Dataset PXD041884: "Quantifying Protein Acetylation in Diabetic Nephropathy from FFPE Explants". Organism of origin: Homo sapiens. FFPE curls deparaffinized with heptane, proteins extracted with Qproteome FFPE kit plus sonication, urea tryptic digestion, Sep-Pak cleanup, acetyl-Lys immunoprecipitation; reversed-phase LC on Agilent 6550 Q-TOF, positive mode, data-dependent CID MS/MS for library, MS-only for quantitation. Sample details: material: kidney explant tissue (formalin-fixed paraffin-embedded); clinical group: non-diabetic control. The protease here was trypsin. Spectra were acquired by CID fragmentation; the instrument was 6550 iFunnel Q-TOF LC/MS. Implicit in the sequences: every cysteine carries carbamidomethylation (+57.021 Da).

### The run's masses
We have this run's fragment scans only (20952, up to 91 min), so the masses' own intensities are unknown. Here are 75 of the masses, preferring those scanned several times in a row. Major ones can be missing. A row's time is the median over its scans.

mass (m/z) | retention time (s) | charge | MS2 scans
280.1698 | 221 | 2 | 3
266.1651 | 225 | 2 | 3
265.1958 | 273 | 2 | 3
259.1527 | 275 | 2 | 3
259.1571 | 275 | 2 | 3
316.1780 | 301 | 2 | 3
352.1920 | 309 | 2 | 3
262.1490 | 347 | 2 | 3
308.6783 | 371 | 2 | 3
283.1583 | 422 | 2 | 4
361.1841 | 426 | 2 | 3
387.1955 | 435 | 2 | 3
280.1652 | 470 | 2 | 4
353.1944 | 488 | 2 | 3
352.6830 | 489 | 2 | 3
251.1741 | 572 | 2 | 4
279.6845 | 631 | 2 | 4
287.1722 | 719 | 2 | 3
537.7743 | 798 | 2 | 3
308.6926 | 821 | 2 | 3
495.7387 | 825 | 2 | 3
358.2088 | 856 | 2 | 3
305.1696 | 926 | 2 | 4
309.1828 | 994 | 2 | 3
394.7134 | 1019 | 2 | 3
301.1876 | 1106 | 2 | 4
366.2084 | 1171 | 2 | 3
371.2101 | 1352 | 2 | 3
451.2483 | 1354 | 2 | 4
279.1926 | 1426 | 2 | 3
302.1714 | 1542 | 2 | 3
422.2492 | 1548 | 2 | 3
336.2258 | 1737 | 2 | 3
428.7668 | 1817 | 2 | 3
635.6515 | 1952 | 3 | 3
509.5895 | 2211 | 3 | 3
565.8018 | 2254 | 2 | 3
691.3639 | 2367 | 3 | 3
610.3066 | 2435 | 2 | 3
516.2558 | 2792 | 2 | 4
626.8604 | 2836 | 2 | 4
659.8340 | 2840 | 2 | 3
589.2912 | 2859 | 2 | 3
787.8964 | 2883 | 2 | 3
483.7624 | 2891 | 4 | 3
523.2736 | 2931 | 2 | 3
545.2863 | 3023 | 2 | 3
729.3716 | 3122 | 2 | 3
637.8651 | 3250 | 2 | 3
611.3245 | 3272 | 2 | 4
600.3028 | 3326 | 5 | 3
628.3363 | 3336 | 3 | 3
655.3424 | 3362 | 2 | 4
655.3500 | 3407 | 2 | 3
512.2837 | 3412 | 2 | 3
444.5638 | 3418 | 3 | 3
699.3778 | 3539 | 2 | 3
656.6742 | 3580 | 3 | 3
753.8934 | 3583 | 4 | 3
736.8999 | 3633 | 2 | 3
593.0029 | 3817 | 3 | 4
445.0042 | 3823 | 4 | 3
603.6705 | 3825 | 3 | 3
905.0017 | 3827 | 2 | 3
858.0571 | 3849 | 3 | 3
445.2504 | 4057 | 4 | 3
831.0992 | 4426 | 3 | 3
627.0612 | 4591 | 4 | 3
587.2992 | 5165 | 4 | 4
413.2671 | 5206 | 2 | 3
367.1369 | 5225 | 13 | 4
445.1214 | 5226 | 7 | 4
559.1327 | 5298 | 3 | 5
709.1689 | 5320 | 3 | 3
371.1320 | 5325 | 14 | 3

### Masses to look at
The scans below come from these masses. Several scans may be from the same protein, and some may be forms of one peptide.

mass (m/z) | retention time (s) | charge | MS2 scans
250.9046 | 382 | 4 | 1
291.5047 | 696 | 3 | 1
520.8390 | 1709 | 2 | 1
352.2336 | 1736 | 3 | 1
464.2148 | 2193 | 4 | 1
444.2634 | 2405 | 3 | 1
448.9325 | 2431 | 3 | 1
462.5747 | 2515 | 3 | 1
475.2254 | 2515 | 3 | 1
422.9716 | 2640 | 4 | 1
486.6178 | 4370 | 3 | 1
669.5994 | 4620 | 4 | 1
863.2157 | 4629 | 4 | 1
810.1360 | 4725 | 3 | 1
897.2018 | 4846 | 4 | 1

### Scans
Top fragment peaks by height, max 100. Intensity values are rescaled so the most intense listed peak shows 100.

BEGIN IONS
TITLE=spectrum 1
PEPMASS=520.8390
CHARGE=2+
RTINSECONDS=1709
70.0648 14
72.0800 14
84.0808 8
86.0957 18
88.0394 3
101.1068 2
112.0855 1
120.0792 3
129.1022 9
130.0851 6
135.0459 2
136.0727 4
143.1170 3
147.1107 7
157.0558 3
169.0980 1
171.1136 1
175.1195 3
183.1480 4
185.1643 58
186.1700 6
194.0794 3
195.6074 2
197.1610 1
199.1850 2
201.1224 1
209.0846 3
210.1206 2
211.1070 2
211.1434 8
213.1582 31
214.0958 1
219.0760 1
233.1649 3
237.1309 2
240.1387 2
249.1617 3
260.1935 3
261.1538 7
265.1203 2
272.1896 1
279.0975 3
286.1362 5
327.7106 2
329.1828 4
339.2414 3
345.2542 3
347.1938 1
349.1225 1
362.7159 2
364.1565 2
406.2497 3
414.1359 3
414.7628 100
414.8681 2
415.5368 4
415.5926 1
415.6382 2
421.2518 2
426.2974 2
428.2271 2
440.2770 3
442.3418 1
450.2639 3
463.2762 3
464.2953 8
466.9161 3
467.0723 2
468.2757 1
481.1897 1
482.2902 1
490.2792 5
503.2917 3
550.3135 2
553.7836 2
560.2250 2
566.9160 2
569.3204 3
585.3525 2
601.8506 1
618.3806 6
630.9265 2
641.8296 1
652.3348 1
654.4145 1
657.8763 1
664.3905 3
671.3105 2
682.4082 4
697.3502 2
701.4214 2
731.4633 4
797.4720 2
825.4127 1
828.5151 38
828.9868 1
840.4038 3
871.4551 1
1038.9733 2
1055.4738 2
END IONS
Sequence: LVPLKETIK
P(correct): 0.99
Protein: ATP synthase F(1) complex subunit beta, mitochondrial (ATP5F1B, P06576)
Ions assigned:
m/z 414.7628: y7^2+
m/z 185.1643: a2
m/z 828.5151: y7
m/z 213.1582: b2
m/z 86.0957: imm. L/I
m/z 70.0648: imm. P
m/z 72.0800: imm. V
m/z 129.1022: y1-H2O
m/z 211.1434: PL internal
m/z 84.0808: imm. K-NH3
m/z 464.2953: y8^2+
m/z 147.1107: y1
m/z 618.3806: y5
m/z 130.0851: y1-NH3
m/z 186.1700: a2 isotope
m/z 490.2792: y4
m/z 731.4633: y6
m/z 682.4082: PLKETI internal
m/z 183.1480: PL-CO internal
m/z 260.1935: y2
m/z 406.2497: y7-NH3^2+
m/z 237.1309: y4-NH3^2+
m/z 101.1068: imm. K

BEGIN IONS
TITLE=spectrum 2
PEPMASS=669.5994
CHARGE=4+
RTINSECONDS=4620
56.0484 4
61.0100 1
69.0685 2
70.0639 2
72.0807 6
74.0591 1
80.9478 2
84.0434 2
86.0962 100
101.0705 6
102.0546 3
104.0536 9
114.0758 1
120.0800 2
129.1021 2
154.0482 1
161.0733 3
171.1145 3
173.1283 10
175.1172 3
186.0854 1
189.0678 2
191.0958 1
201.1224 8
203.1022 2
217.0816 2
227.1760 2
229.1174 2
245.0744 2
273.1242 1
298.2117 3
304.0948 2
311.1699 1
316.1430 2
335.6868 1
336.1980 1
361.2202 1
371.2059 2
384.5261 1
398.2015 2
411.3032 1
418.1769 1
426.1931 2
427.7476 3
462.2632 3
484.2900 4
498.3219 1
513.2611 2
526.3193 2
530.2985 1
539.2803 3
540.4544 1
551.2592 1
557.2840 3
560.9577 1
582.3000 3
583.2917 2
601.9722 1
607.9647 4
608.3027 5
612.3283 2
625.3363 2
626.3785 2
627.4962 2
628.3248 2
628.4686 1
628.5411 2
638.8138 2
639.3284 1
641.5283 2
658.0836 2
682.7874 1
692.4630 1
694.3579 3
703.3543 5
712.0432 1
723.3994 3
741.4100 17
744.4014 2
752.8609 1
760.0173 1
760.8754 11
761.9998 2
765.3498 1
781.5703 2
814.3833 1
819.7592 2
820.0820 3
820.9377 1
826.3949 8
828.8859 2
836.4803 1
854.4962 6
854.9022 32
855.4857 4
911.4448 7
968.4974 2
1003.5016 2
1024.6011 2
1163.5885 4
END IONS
Sequence: SLQDIIAILGMDELSEEDKLTVSR
P(correct): 0.99
Protein: ATP synthase F(1) complex subunit beta, mitochondrial (ATP5F1B, P06576)
Ions assigned:
m/z 86.0962: imm. L/I
m/z 854.9022: y15^2+
m/z 741.4100: b7
m/z 760.8754: y13^2+
m/z 173.1283: a2
m/z 104.0536: imm. M
m/z 826.3949: y14^2+
m/z 201.1224: b2
m/z 911.4448: y16^2+
m/z 854.4962: b8
m/z 101.0705: imm. Q
m/z 72.0807: imm. V
m/z 703.3543: y12^2+
m/z 608.3027: y16^3+ isotope
m/z 1163.5885: y10
m/z 607.9647: y16^3+
m/z 161.0733: GM-CO internal
m/z 557.2840: b5
m/z 102.0546: imm. E
m/z 582.3000: y10^2+
m/z 462.2632: y4
m/z 539.2803: b5-H2O
m/z 694.3579: y12-H2O^2+
m/z 298.2117: IIA internal
m/z 175.1172: y1
m/z 723.3994: b7-H2O
m/z 227.1760: II internal
m/z 245.0744: DE internal
m/z 189.0678: GM internal
m/z 229.1174: DI internal
m/z 1003.5016: y18^2+
m/z 217.0816: SE internal
m/z 84.0434: imm. E-H2O
m/z 1024.6011: b10
m/z 426.1931: b4-H2O
m/z 304.0948: GMD internal
m/z 311.1699: b3-H2O
m/z 361.2202: y3
m/z 74.0591: imm. T
m/z 551.2592: y14^3+
m/z 836.4803: b8-H2O

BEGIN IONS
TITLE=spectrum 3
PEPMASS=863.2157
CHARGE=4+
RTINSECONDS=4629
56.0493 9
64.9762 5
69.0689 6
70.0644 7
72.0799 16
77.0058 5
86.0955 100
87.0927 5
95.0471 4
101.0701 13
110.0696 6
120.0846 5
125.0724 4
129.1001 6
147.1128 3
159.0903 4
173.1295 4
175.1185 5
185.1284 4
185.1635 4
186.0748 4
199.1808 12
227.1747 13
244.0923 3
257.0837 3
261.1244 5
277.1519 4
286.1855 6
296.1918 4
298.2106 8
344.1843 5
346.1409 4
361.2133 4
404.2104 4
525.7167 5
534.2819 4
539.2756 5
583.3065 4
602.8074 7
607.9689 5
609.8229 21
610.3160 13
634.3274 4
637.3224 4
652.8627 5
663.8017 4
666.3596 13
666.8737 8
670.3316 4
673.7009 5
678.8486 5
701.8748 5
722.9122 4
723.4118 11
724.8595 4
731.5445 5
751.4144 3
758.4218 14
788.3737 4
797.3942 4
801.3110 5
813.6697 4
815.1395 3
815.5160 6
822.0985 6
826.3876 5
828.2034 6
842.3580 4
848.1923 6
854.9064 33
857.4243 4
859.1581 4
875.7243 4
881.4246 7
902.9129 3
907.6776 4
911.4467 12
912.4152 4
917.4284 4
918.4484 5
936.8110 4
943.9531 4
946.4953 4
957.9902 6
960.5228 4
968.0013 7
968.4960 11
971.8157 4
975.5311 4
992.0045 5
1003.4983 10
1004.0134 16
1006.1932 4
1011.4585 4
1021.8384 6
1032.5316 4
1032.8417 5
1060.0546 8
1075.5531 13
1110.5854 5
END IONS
Sequence: no confident match

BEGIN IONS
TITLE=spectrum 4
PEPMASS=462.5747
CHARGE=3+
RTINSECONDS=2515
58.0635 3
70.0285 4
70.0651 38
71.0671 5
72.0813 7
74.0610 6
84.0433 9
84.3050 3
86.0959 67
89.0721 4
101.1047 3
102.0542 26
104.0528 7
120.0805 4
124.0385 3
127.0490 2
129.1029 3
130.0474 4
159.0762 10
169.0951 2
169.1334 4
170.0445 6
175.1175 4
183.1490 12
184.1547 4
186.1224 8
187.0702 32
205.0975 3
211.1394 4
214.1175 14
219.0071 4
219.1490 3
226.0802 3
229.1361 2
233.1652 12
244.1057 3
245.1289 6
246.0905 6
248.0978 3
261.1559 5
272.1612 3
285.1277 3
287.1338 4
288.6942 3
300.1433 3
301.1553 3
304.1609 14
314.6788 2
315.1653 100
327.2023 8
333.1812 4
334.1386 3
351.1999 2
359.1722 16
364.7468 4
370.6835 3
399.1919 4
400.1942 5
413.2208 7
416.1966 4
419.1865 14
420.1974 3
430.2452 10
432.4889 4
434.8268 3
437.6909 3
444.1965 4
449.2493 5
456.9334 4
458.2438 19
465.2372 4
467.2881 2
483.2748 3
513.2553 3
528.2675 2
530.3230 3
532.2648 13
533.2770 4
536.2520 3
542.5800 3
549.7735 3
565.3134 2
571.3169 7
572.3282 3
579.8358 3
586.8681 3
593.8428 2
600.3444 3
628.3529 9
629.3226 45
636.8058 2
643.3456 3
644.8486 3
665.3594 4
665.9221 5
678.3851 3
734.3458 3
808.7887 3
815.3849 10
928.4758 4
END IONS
Sequence: IMNVIGEPIDER
P(correct): 0.99
Protein: ATP synthase F(1) complex subunit beta, mitochondrial (ATP5F1B, P06576)
Ions assigned:
m/z 315.1653: y5^2+
m/z 86.0959: imm. L/I
m/z 629.3226: y5
m/z 70.0651: imm. P
m/z 187.0702: GE internal
m/z 102.0542: imm. E
m/z 458.2438: b4
m/z 359.1722: b3
m/z 304.1609: y2
m/z 419.1865: y3
m/z 214.1175: NV internal
m/z 532.2648: y4
m/z 815.3849: y7
m/z 430.2452: a4
m/z 159.0762: GE-CO internal
m/z 84.0433: imm. E-H2O
m/z 628.3529: b6
m/z 327.2023: NVI internal
m/z 186.1224: NV-CO internal
m/z 72.0813: imm. V
m/z 104.0528: imm. M
m/z 571.3169: b5
m/z 246.0905: MN internal
m/z 245.1289: b2
m/z 71.0671: imm. P isotope
m/z 399.1919: y7-H2O^2+
m/z 287.1338: y2-NH3
m/z 175.1175: y1
m/z 928.4758: y8
m/z 370.6835: y6-H2O^2+
m/z 636.8058: y11^2+

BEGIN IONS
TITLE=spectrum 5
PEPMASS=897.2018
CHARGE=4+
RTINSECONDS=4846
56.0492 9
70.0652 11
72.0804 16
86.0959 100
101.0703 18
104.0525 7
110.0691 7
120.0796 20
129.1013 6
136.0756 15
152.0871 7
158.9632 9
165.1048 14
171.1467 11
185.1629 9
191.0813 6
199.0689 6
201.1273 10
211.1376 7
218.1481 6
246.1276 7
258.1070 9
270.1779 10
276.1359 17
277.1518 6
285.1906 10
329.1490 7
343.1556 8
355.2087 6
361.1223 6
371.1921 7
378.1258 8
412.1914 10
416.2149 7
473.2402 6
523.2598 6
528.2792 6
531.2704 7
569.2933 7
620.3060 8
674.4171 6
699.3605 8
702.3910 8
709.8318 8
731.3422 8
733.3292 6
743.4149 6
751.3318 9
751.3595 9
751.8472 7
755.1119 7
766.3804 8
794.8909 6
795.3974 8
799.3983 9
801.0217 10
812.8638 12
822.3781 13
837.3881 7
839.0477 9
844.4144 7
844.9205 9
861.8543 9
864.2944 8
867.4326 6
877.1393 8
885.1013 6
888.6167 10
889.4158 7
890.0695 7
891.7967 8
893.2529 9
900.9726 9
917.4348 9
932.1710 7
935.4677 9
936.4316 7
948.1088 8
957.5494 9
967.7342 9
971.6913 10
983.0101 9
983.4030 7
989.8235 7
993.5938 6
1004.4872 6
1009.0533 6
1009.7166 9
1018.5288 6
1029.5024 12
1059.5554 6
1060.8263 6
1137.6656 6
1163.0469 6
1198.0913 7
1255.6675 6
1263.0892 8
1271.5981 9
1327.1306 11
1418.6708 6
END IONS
Sequence: FQSSAVMALQEAREAYLVGLFEDTNLCAIHAK at M+3
P(correct): 0.90
Protein: Histone H3-7 (H3-7, Q5TEC6)
Ions assigned:
m/z 86.0959: imm. L/I
m/z 120.0796: imm. F
m/z 101.0703: imm. Q
m/z 276.1359: b2
m/z 72.0804: imm. V
m/z 136.0756: imm. Y
m/z 822.3781: b8
m/z 201.1273: y2-NH3
m/z 270.1779: LVG internal
m/z 935.4677: b9
m/z 751.3318: b7
m/z 900.9726: y16^2+
m/z 844.9205: y15^2+ isotope
m/z 1271.5981: y11
m/z 620.3060: b6
m/z 699.3605: y6
m/z 766.3804: y13^2+
m/z 795.3974: y14^2+ isotope
m/z 709.8318: y12^2+
m/z 844.4144: y15^2+
m/z 110.0691: imm. H
m/z 371.1921: LQE internal
m/z 104.0525: imm. M
m/z 129.1013: y1-H2O
m/z 355.2087: y3
m/z 733.3292: b7-H2O
m/z 794.8909: y14^2+
m/z 218.1481: y2
m/z 1418.6708: y12

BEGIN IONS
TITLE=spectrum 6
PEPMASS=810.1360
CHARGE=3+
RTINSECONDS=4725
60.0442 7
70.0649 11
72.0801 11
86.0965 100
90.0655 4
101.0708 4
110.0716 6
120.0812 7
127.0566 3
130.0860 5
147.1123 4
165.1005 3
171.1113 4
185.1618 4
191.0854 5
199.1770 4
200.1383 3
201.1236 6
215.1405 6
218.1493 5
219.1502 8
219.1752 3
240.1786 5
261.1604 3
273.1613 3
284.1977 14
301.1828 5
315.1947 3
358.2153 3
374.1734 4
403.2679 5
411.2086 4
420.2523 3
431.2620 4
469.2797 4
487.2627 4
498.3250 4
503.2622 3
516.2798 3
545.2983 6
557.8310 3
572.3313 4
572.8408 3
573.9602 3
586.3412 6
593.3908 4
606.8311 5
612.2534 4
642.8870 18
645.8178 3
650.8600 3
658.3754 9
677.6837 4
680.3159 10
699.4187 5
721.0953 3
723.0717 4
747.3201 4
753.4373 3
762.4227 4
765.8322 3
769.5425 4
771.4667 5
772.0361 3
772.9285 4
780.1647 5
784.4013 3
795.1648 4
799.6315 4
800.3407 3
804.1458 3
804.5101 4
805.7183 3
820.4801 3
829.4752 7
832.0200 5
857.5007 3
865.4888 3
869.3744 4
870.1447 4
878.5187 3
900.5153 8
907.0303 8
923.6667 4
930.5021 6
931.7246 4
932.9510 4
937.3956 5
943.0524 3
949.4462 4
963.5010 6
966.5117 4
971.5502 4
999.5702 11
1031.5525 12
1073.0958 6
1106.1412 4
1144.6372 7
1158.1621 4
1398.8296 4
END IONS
Sequence: IGLFGGAGVGK[Methyl]TVLIMELINNVAK
P(correct): 0.85
Protein: ATP synthase F(1) complex subunit beta, mitochondrial (ATP5F1B, P06576)
Ions assigned:
m/z 86.0965: imm. L/I
m/z 642.8870: b14^2+
m/z 284.1977: b3
m/z 1031.5525: y9
m/z 999.5702: b20^2+
m/z 72.0801: imm. V
m/z 658.3754: y6
m/z 900.5153: y8
m/z 907.0303: y17^2+
m/z 1144.6372: y10
m/z 829.4752: b17^2+
m/z 120.0812: imm. F
m/z 201.1236: y2-NH3
m/z 545.2983: b6
m/z 586.3412: b13^2+
m/z 1073.0958: y21^2+
m/z 403.2679: a4
m/z 771.4667: y7
m/z 699.4187: b15^2+
m/z 218.1493: y2
m/z 130.0860: y1-NH3
m/z 374.1734: IME internal
m/z 431.2620: b4
m/z 1106.1412: b22^2+
m/z 1158.1621: y23^2+
m/z 971.5502: b11
m/z 147.1123: y1
m/z 171.1113: b2
m/z 820.4801: b17-H2O^2+
m/z 753.4373: y22^3+
m/z 878.5187: y16^2+
m/z 358.2153: LIM internal
m/z 200.1383: y2-H2O
m/z 261.1604: LF internal
m/z 804.1458: precursor-H2O^3+
m/z 516.2798: y9^2+

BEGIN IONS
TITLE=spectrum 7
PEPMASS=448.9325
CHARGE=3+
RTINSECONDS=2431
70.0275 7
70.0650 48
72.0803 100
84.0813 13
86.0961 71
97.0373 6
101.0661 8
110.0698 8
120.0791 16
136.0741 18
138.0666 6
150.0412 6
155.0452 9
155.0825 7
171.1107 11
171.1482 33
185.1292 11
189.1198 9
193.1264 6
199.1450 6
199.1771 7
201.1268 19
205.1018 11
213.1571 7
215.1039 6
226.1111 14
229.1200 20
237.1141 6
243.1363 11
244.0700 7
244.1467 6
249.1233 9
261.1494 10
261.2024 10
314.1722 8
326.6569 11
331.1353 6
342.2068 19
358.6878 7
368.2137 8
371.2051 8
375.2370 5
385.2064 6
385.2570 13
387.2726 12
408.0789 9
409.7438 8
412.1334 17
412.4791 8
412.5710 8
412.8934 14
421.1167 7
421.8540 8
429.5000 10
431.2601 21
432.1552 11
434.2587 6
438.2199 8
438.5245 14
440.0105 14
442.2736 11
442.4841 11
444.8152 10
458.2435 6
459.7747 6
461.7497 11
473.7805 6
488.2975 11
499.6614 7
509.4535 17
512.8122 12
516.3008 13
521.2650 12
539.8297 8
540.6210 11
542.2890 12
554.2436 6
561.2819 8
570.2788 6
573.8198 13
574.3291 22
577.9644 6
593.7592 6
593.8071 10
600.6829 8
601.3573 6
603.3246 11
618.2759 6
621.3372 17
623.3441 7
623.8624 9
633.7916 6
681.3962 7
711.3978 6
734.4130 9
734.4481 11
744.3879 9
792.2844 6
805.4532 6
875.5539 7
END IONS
Sequence: none found

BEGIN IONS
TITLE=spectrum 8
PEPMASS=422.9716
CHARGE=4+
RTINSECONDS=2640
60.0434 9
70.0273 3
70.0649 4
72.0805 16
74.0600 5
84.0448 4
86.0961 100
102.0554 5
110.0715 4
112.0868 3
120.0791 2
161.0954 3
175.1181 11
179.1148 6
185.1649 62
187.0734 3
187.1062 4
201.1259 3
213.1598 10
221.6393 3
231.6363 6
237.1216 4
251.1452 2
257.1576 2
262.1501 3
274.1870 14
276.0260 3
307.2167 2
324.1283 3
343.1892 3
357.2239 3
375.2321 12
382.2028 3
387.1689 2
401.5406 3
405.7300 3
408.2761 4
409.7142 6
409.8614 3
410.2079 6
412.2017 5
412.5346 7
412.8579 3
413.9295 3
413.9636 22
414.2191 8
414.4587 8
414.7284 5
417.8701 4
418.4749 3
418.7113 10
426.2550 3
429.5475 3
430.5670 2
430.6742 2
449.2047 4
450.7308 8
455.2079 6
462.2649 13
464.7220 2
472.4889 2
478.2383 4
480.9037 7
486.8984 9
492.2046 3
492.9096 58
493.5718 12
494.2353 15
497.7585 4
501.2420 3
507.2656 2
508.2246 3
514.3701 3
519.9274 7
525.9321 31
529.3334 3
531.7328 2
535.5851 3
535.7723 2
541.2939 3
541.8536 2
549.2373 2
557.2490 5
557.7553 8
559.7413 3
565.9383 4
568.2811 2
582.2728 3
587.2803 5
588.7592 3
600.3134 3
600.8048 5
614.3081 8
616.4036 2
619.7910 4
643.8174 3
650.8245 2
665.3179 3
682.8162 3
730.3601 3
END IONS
Sequence: LVLEVAQHLGESTVR and a calcium ion in place of two protons (+37.947 Da), position not fixed by the fragments
P(correct): 0.90
Protein: ATP synthase F(1) complex subunit beta, mitochondrial (ATP5F1B, P06576)
Ions assigned:
m/z 86.0961: imm. L/I
m/z 185.1649: a2
m/z 492.9096: y13^3+
m/z 525.9321: y14^3+
m/z 72.0805: imm. V
m/z 274.1870: y2
m/z 462.2649: y4
m/z 375.2321: y3
m/z 175.1181: y1
m/z 418.7113: precursor-NH3^4+
m/z 213.1598: b2
m/z 60.0434: imm. S
m/z 614.3081: b11^2+
m/z 455.2079: y12^3+
m/z 231.6363: y4^2+
m/z 179.1148: y3-H2O^2+
m/z 102.0554: imm. E
m/z 74.0600: imm. T
m/z 110.0715: imm. H
m/z 84.0448: imm. E-H2O
m/z 418.4749: precursor-H2O^4+
m/z 357.2239: y3-H2O
m/z 112.0868: imm. R-NH3
m/z 257.1576: y2-NH3

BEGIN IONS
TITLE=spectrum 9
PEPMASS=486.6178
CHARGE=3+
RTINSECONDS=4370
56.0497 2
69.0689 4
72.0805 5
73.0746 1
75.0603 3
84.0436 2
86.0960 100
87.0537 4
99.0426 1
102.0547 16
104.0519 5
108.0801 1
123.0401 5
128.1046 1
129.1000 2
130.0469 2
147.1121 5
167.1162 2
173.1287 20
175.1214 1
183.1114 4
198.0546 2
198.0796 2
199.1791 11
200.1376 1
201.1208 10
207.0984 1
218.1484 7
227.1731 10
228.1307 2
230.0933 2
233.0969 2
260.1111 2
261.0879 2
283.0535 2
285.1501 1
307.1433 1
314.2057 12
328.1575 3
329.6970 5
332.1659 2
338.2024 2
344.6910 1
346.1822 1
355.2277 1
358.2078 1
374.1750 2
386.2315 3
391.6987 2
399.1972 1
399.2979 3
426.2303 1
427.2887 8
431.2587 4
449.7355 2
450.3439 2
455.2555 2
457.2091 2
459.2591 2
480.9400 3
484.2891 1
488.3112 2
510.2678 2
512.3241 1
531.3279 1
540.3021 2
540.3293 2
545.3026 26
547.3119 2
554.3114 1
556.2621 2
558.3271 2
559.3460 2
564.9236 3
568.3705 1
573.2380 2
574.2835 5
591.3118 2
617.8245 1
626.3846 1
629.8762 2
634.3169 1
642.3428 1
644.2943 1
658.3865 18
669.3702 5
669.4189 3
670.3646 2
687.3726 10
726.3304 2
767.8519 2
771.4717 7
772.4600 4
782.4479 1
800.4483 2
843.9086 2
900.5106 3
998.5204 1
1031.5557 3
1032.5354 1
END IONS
Compared with scan 6, this peptide measures about 970.55 Da lighter. Shared peaks include that scan's y1, y2, y6, y7, y8 and y9.
Sequence: TVLIMELINNVAK
P(correct): 0.99
Protein: ATP synthase F(1) complex subunit beta, mitochondrial (ATP5F1B, P06576)
Ions assigned:
m/z 86.0960: imm. L/I
m/z 545.3026: y5
m/z 173.1287: a2
m/z 658.3865: y6
m/z 102.0547: imm. E
m/z 314.2057: b3
m/z 199.1791: LI-CO internal
m/z 201.1208: b2
m/z 227.1731: LI internal
m/z 687.3726: b6
m/z 427.2887: b4
m/z 218.1484: y2
m/z 771.4717: y7
m/z 72.0805: imm. V
m/z 104.0519: imm. M
m/z 329.6970: y6^2+
m/z 147.1121: y1
m/z 669.3702: b6-H2O
m/z 87.0537: imm. N
m/z 772.4600: a7
m/z 431.2587: y4
m/z 183.1114: b2-H2O
m/z 1031.5557: y9
m/z 399.2979: a4
m/z 900.5106: y8
m/z 328.1575: NNV internal
m/z 480.9400: precursor-NH3^3+
m/z 129.1000: y1-H2O
m/z 800.4483: b7
m/z 558.3271: b5
m/z 455.2555: LINN internal
m/z 374.1750: IME internal
m/z 261.0879: ME internal
m/z 84.0436: imm. E-H2O
m/z 399.1972: NNVA internal
m/z 782.4479: b7-H2O
m/z 200.1376: y2-H2O

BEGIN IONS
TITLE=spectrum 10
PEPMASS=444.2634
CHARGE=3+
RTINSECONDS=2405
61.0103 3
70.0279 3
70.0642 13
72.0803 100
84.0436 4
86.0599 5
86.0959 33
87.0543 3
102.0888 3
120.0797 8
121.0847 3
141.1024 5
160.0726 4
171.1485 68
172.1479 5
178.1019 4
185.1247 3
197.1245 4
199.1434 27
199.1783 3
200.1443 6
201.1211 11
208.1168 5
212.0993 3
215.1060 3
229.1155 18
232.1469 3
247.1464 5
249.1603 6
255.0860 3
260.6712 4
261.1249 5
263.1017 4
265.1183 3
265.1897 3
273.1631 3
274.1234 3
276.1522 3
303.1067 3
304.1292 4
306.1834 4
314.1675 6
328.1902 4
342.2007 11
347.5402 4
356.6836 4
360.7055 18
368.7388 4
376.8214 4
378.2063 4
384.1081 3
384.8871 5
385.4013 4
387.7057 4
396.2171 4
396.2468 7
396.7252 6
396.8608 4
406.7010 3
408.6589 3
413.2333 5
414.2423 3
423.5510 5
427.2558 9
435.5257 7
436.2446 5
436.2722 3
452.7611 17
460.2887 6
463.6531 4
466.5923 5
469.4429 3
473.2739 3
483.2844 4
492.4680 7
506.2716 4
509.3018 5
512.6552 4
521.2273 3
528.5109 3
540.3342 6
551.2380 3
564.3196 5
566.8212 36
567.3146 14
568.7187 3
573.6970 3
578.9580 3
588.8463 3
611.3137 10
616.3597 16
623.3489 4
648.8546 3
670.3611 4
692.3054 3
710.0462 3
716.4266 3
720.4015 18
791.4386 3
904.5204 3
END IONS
Sequence: VVDLLAPYAKGGK
P(correct): 0.99
Protein: ATP synthase F(1) complex subunit beta, mitochondrial (ATP5F1B, P06576)
Ions assigned:
m/z 72.0803: imm. V
m/z 171.1485: a2
m/z 566.8212: y11^2+
m/z 86.0959: imm. L/I
m/z 199.1434: b2
m/z 229.1155: DL internal
m/z 720.4015: y7
m/z 360.7055: y7^2+
m/z 452.7611: y9^2+
m/z 616.3597: y12^2+
m/z 70.0642: imm. P
m/z 342.2007: DLL internal
m/z 201.1211: DL-CO internal
m/z 427.2558: b4
m/z 460.2887: y5
m/z 540.3342: b5
m/z 200.1443: b2 isotope
m/z 314.1675: b3
m/z 564.3196: b11^2+
m/z 261.1249: PY internal
m/z 509.3018: y10^2+
m/z 396.2171: y8^2+
m/z 623.3489: y6
m/z 387.7057: y8-NH3^2+
m/z 791.4386: y8
m/z 904.5204: y9

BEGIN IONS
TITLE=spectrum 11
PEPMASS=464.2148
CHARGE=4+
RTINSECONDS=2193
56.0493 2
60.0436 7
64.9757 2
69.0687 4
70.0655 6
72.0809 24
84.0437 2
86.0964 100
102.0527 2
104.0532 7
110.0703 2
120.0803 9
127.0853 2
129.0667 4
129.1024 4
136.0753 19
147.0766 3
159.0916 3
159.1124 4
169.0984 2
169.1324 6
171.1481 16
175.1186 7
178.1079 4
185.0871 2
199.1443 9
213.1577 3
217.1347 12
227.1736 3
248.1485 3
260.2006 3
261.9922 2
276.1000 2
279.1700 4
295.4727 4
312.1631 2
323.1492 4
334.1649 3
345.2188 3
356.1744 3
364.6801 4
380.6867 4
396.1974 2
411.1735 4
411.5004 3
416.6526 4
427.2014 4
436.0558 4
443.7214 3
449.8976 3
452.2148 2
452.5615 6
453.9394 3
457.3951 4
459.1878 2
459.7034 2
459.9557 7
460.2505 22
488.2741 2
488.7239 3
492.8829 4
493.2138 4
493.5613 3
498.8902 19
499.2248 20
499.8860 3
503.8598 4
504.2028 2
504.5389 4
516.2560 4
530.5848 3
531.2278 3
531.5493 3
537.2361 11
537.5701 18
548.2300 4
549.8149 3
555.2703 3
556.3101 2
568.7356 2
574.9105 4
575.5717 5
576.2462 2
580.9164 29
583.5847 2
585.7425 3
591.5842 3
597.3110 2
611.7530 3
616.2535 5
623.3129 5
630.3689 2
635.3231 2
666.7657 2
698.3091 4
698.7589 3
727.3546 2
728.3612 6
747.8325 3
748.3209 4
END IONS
Sequence: no peptide assigned

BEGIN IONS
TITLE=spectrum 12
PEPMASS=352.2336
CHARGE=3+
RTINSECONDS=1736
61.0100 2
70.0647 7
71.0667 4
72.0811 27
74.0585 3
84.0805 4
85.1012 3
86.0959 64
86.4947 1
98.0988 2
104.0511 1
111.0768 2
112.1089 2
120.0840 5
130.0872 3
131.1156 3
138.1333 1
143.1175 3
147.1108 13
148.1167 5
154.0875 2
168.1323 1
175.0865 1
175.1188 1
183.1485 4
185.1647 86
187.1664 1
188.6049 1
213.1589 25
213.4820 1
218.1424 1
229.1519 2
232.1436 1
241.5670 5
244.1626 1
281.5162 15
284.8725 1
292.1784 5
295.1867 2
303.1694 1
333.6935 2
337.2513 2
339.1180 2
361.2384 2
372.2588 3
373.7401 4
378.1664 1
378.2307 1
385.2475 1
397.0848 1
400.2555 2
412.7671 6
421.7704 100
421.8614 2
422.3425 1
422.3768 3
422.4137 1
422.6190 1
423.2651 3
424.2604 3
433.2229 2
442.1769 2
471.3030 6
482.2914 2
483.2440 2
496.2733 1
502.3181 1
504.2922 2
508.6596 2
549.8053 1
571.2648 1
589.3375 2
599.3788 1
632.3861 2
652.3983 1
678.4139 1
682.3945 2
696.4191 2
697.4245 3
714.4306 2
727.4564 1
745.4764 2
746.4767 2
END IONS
Sequence: LVPLKE[Methyl]TIK
P(correct): 0.45
Also possible: LVPLK[Methyl]ETIK (0.40)
Localization is not certain.
Protein: ATP synthase F(1) complex subunit beta, mitochondrial (ATP5F1B, P06576)
Ions assigned (best match):
m/z 421.7704: y7^2+
m/z 185.1647: a2
m/z 86.0959: imm. L/I
m/z 72.0811: imm. V
m/z 213.1589: b2
m/z 281.5162: y7^3+
m/z 147.1108: y1
m/z 70.0647: imm. P
m/z 471.3030: y8^2+
m/z 412.7671: y7-H2O^2+
m/z 84.0805: imm. K-NH3
m/z 74.0585: y1^2+
m/z 130.0872: y1-NH3
m/z 696.4191: PLKE[Methyl]TI internal
m/z 504.2922: y4
m/z 632.3861: y5
m/z 361.2384: y3
m/z 745.4764: y6
m/z 482.2914: PLKE[Methyl] internal
m/z 727.4564: y6-H2O

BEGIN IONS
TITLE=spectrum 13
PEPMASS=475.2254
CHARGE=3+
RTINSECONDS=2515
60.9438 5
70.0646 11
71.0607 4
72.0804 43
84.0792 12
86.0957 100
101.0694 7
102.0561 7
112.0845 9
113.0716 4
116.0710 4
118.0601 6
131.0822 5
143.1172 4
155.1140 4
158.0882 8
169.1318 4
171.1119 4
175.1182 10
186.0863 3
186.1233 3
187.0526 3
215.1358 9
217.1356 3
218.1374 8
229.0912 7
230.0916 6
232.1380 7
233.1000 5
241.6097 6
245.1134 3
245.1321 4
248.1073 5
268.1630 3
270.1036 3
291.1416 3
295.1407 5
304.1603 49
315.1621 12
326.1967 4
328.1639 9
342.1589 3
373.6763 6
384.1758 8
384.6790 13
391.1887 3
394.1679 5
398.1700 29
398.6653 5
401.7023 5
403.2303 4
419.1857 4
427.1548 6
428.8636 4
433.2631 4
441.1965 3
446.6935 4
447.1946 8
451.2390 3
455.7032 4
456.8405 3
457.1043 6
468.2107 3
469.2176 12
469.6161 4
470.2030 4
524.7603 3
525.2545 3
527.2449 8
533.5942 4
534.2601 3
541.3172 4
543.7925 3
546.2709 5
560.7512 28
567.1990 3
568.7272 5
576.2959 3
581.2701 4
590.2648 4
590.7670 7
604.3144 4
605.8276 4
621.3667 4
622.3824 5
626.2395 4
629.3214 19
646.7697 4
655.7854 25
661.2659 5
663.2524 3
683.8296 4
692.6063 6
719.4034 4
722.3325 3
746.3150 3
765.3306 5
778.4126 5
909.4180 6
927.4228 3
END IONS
Relative to scan 4, the neutral mass is about 37.95 Da heavier. The peaks in common include that scan's b2, y1, y2, y3, y5 and y5^2+. Shifted by that mass, divided by the ion's charge: scan 4's y11^2+ to 655.7854.
Sequence: IMNVIGEPIDER, carrying a potassium ion in place of a proton (+37.956 Da) at an undetermined site
P(correct): 0.90
Protein: ATP synthase F(1) complex subunit beta, mitochondrial (ATP5F1B, P06576)
Ions assigned:
m/z 86.0957: imm. L/I
m/z 304.1603: y2
m/z 72.0804: imm. V
m/z 655.7854: y11^2+
m/z 629.3214: y5
m/z 315.1621: y5^2+
m/z 469.2176: precursor-H2O^3+
m/z 70.0646: imm. P
m/z 175.1182: y1
m/z 398.6653: y6^2+
m/z 581.2701: y10-H2O^2+
m/z 590.2648: y10^2+
m/z 419.1857: y3
m/z 245.1321: b2
m/z 217.1356: a2

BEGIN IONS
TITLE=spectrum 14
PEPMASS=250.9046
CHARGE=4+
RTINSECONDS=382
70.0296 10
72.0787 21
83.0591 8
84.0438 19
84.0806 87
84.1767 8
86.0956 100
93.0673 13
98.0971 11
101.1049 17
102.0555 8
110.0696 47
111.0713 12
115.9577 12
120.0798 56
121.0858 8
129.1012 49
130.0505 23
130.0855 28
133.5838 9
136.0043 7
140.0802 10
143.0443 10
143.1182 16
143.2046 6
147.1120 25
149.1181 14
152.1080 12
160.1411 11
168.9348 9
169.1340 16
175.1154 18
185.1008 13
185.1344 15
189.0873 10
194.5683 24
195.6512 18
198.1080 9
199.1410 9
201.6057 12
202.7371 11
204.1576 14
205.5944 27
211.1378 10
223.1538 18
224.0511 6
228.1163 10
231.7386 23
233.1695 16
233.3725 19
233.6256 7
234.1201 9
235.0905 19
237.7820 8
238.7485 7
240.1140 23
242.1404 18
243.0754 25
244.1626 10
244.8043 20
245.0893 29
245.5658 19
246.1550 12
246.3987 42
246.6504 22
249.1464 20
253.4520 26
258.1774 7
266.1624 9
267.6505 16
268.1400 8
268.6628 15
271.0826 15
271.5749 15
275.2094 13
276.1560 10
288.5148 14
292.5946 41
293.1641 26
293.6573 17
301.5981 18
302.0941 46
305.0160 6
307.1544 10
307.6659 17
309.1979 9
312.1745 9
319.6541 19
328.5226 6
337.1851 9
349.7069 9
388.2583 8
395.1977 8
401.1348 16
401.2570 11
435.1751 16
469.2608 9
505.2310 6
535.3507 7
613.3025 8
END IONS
Sequence: HKEAFLKK
P(correct): 0.99
Protein: Dihydrolipoyllysine-residue succinyltransferase component of 2-oxoglutarate dehydrogenase complex, mitochondrial (DLST, P36957)
Ions assigned:
m/z 86.0956: imm. L/I
m/z 84.0806: imm. K-NH3
m/z 120.0798: imm. F
m/z 129.1012: y1-H2O
m/z 110.0696: imm. H
m/z 246.3987: precursor-H2O^4+
m/z 130.0855: y1-NH3
m/z 147.1120: y1
m/z 246.6504: precursor-NH3^4+
m/z 84.0438: imm. E-H2O
m/z 288.5148: y7^3+
m/z 275.2094: y2
m/z 111.0713: imm. H isotope
m/z 307.1544: b5^2+
m/z 198.1080: b3^2+
m/z 133.5838: b2^2+
m/z 266.1624: b2
m/z 613.3025: b5
m/z 395.1977: b3
m/z 102.0555: imm. E
m/z 233.6256: b4^2+
m/z 535.3507: y4
m/z 258.1774: y2-NH3

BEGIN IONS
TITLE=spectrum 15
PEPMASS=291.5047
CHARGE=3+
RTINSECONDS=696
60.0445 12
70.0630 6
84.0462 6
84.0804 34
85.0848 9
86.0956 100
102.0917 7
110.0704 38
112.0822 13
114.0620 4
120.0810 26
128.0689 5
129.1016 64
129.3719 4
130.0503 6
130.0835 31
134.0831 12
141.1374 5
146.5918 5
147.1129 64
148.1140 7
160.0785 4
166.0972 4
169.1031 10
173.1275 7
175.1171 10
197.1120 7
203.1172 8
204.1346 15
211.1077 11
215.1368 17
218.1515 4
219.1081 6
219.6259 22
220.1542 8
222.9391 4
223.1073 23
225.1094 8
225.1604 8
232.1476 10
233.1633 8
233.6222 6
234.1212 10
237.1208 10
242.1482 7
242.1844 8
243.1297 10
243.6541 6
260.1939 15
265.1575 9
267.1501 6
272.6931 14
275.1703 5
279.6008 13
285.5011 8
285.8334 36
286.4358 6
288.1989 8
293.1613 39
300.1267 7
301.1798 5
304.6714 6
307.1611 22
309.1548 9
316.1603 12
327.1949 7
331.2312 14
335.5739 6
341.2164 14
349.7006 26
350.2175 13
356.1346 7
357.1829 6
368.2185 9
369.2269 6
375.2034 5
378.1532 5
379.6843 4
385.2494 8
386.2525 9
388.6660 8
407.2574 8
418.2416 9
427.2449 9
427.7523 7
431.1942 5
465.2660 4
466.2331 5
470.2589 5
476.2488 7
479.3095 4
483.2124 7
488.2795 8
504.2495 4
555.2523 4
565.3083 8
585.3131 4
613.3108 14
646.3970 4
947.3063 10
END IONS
Relative to scan 14, the neutral mass is about 128.10 Da lighter. Shared peaks include that scan's b4^2+, b5, b5^2+ and y1. Shifted by that mass: that scan's y4 to 407.2574 (y3 here).
Sequence: HKEAFLK
P(correct): 0.70
Protein: Dihydrolipoyllysine-residue succinyltransferase component of 2-oxoglutarate dehydrogenase complex, mitochondrial (DLST, P36957), if the peptide is right
Ions assigned:
m/z 86.0956: imm. L/I
m/z 129.1016: y1-H2O
m/z 147.1129: y1
m/z 110.0704: imm. H
m/z 285.8334: precursor-NH3^3+
m/z 84.0804: imm. K-NH3
m/z 130.0835: y1-NH3
m/z 120.0810: imm. F
m/z 307.1611: b5^2+
m/z 204.1346: y3^2+
m/z 260.1939: y2
m/z 613.3108: b5
m/z 368.2185: y6^2+
m/z 285.5011: precursor-H2O^3+
m/z 242.1844: y2-H2O
m/z 225.1094: b4-NH3^2+
m/z 407.2574: y3
m/z 203.1172: y5^3+
m/z 476.2488: KEAF internal
m/z 233.6222: b4^2+
m/z 466.2331: b4
m/z 585.3131: a5

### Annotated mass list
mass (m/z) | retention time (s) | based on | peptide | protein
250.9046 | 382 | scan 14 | HKEAFLKK | DLST
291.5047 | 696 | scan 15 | HKEAFLK (uncertain) | DLST, if the peptide is right
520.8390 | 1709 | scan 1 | LVPLKETIK | ATP5F1B
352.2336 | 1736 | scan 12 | LVPLKE[Methyl]TIK (site uncertain) | ATP5F1B
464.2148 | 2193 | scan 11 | unassigned | -
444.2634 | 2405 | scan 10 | VVDLLAPYAKGGK | ATP5F1B
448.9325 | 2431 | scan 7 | unassigned | -
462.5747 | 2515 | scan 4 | IMNVIGEPIDER | ATP5F1B
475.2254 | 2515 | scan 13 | IMNVIGEPIDER, carrying a potassium ion in place of a proton (+37.956 Da) at an undetermined site | ATP5F1B
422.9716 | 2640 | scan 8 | LVLEVAQHLGESTVR and a calcium ion in place of two protons (+37.947 Da), position not fixed by the fragments | ATP5F1B
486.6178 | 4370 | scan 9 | TVLIMELINNVAK | ATP5F1B
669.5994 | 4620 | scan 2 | SLQDIIAILGMDELSEEDKLTVSR | ATP5F1B
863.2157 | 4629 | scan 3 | unassigned | -
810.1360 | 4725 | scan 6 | IGLFGGAGVGK[Methyl]TVLIMELINNVAK | ATP5F1B
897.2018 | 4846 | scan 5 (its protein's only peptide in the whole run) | FQSSAVMALQEAREAYLVGLFEDTNLCAIHAK at M+3 | H3-7 (rests on one peptide)

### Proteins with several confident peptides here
- Scans 1, 2, 4, 6, 8, 9, 10, 12 and 13: 7 peptides of ATP synthase F(1) complex subunit beta, mitochondrial (ATP5F1B, P06576). These scans cover residues 95-109, 144-155, 189-225, 433-456 and 481-489 of its 529 residues.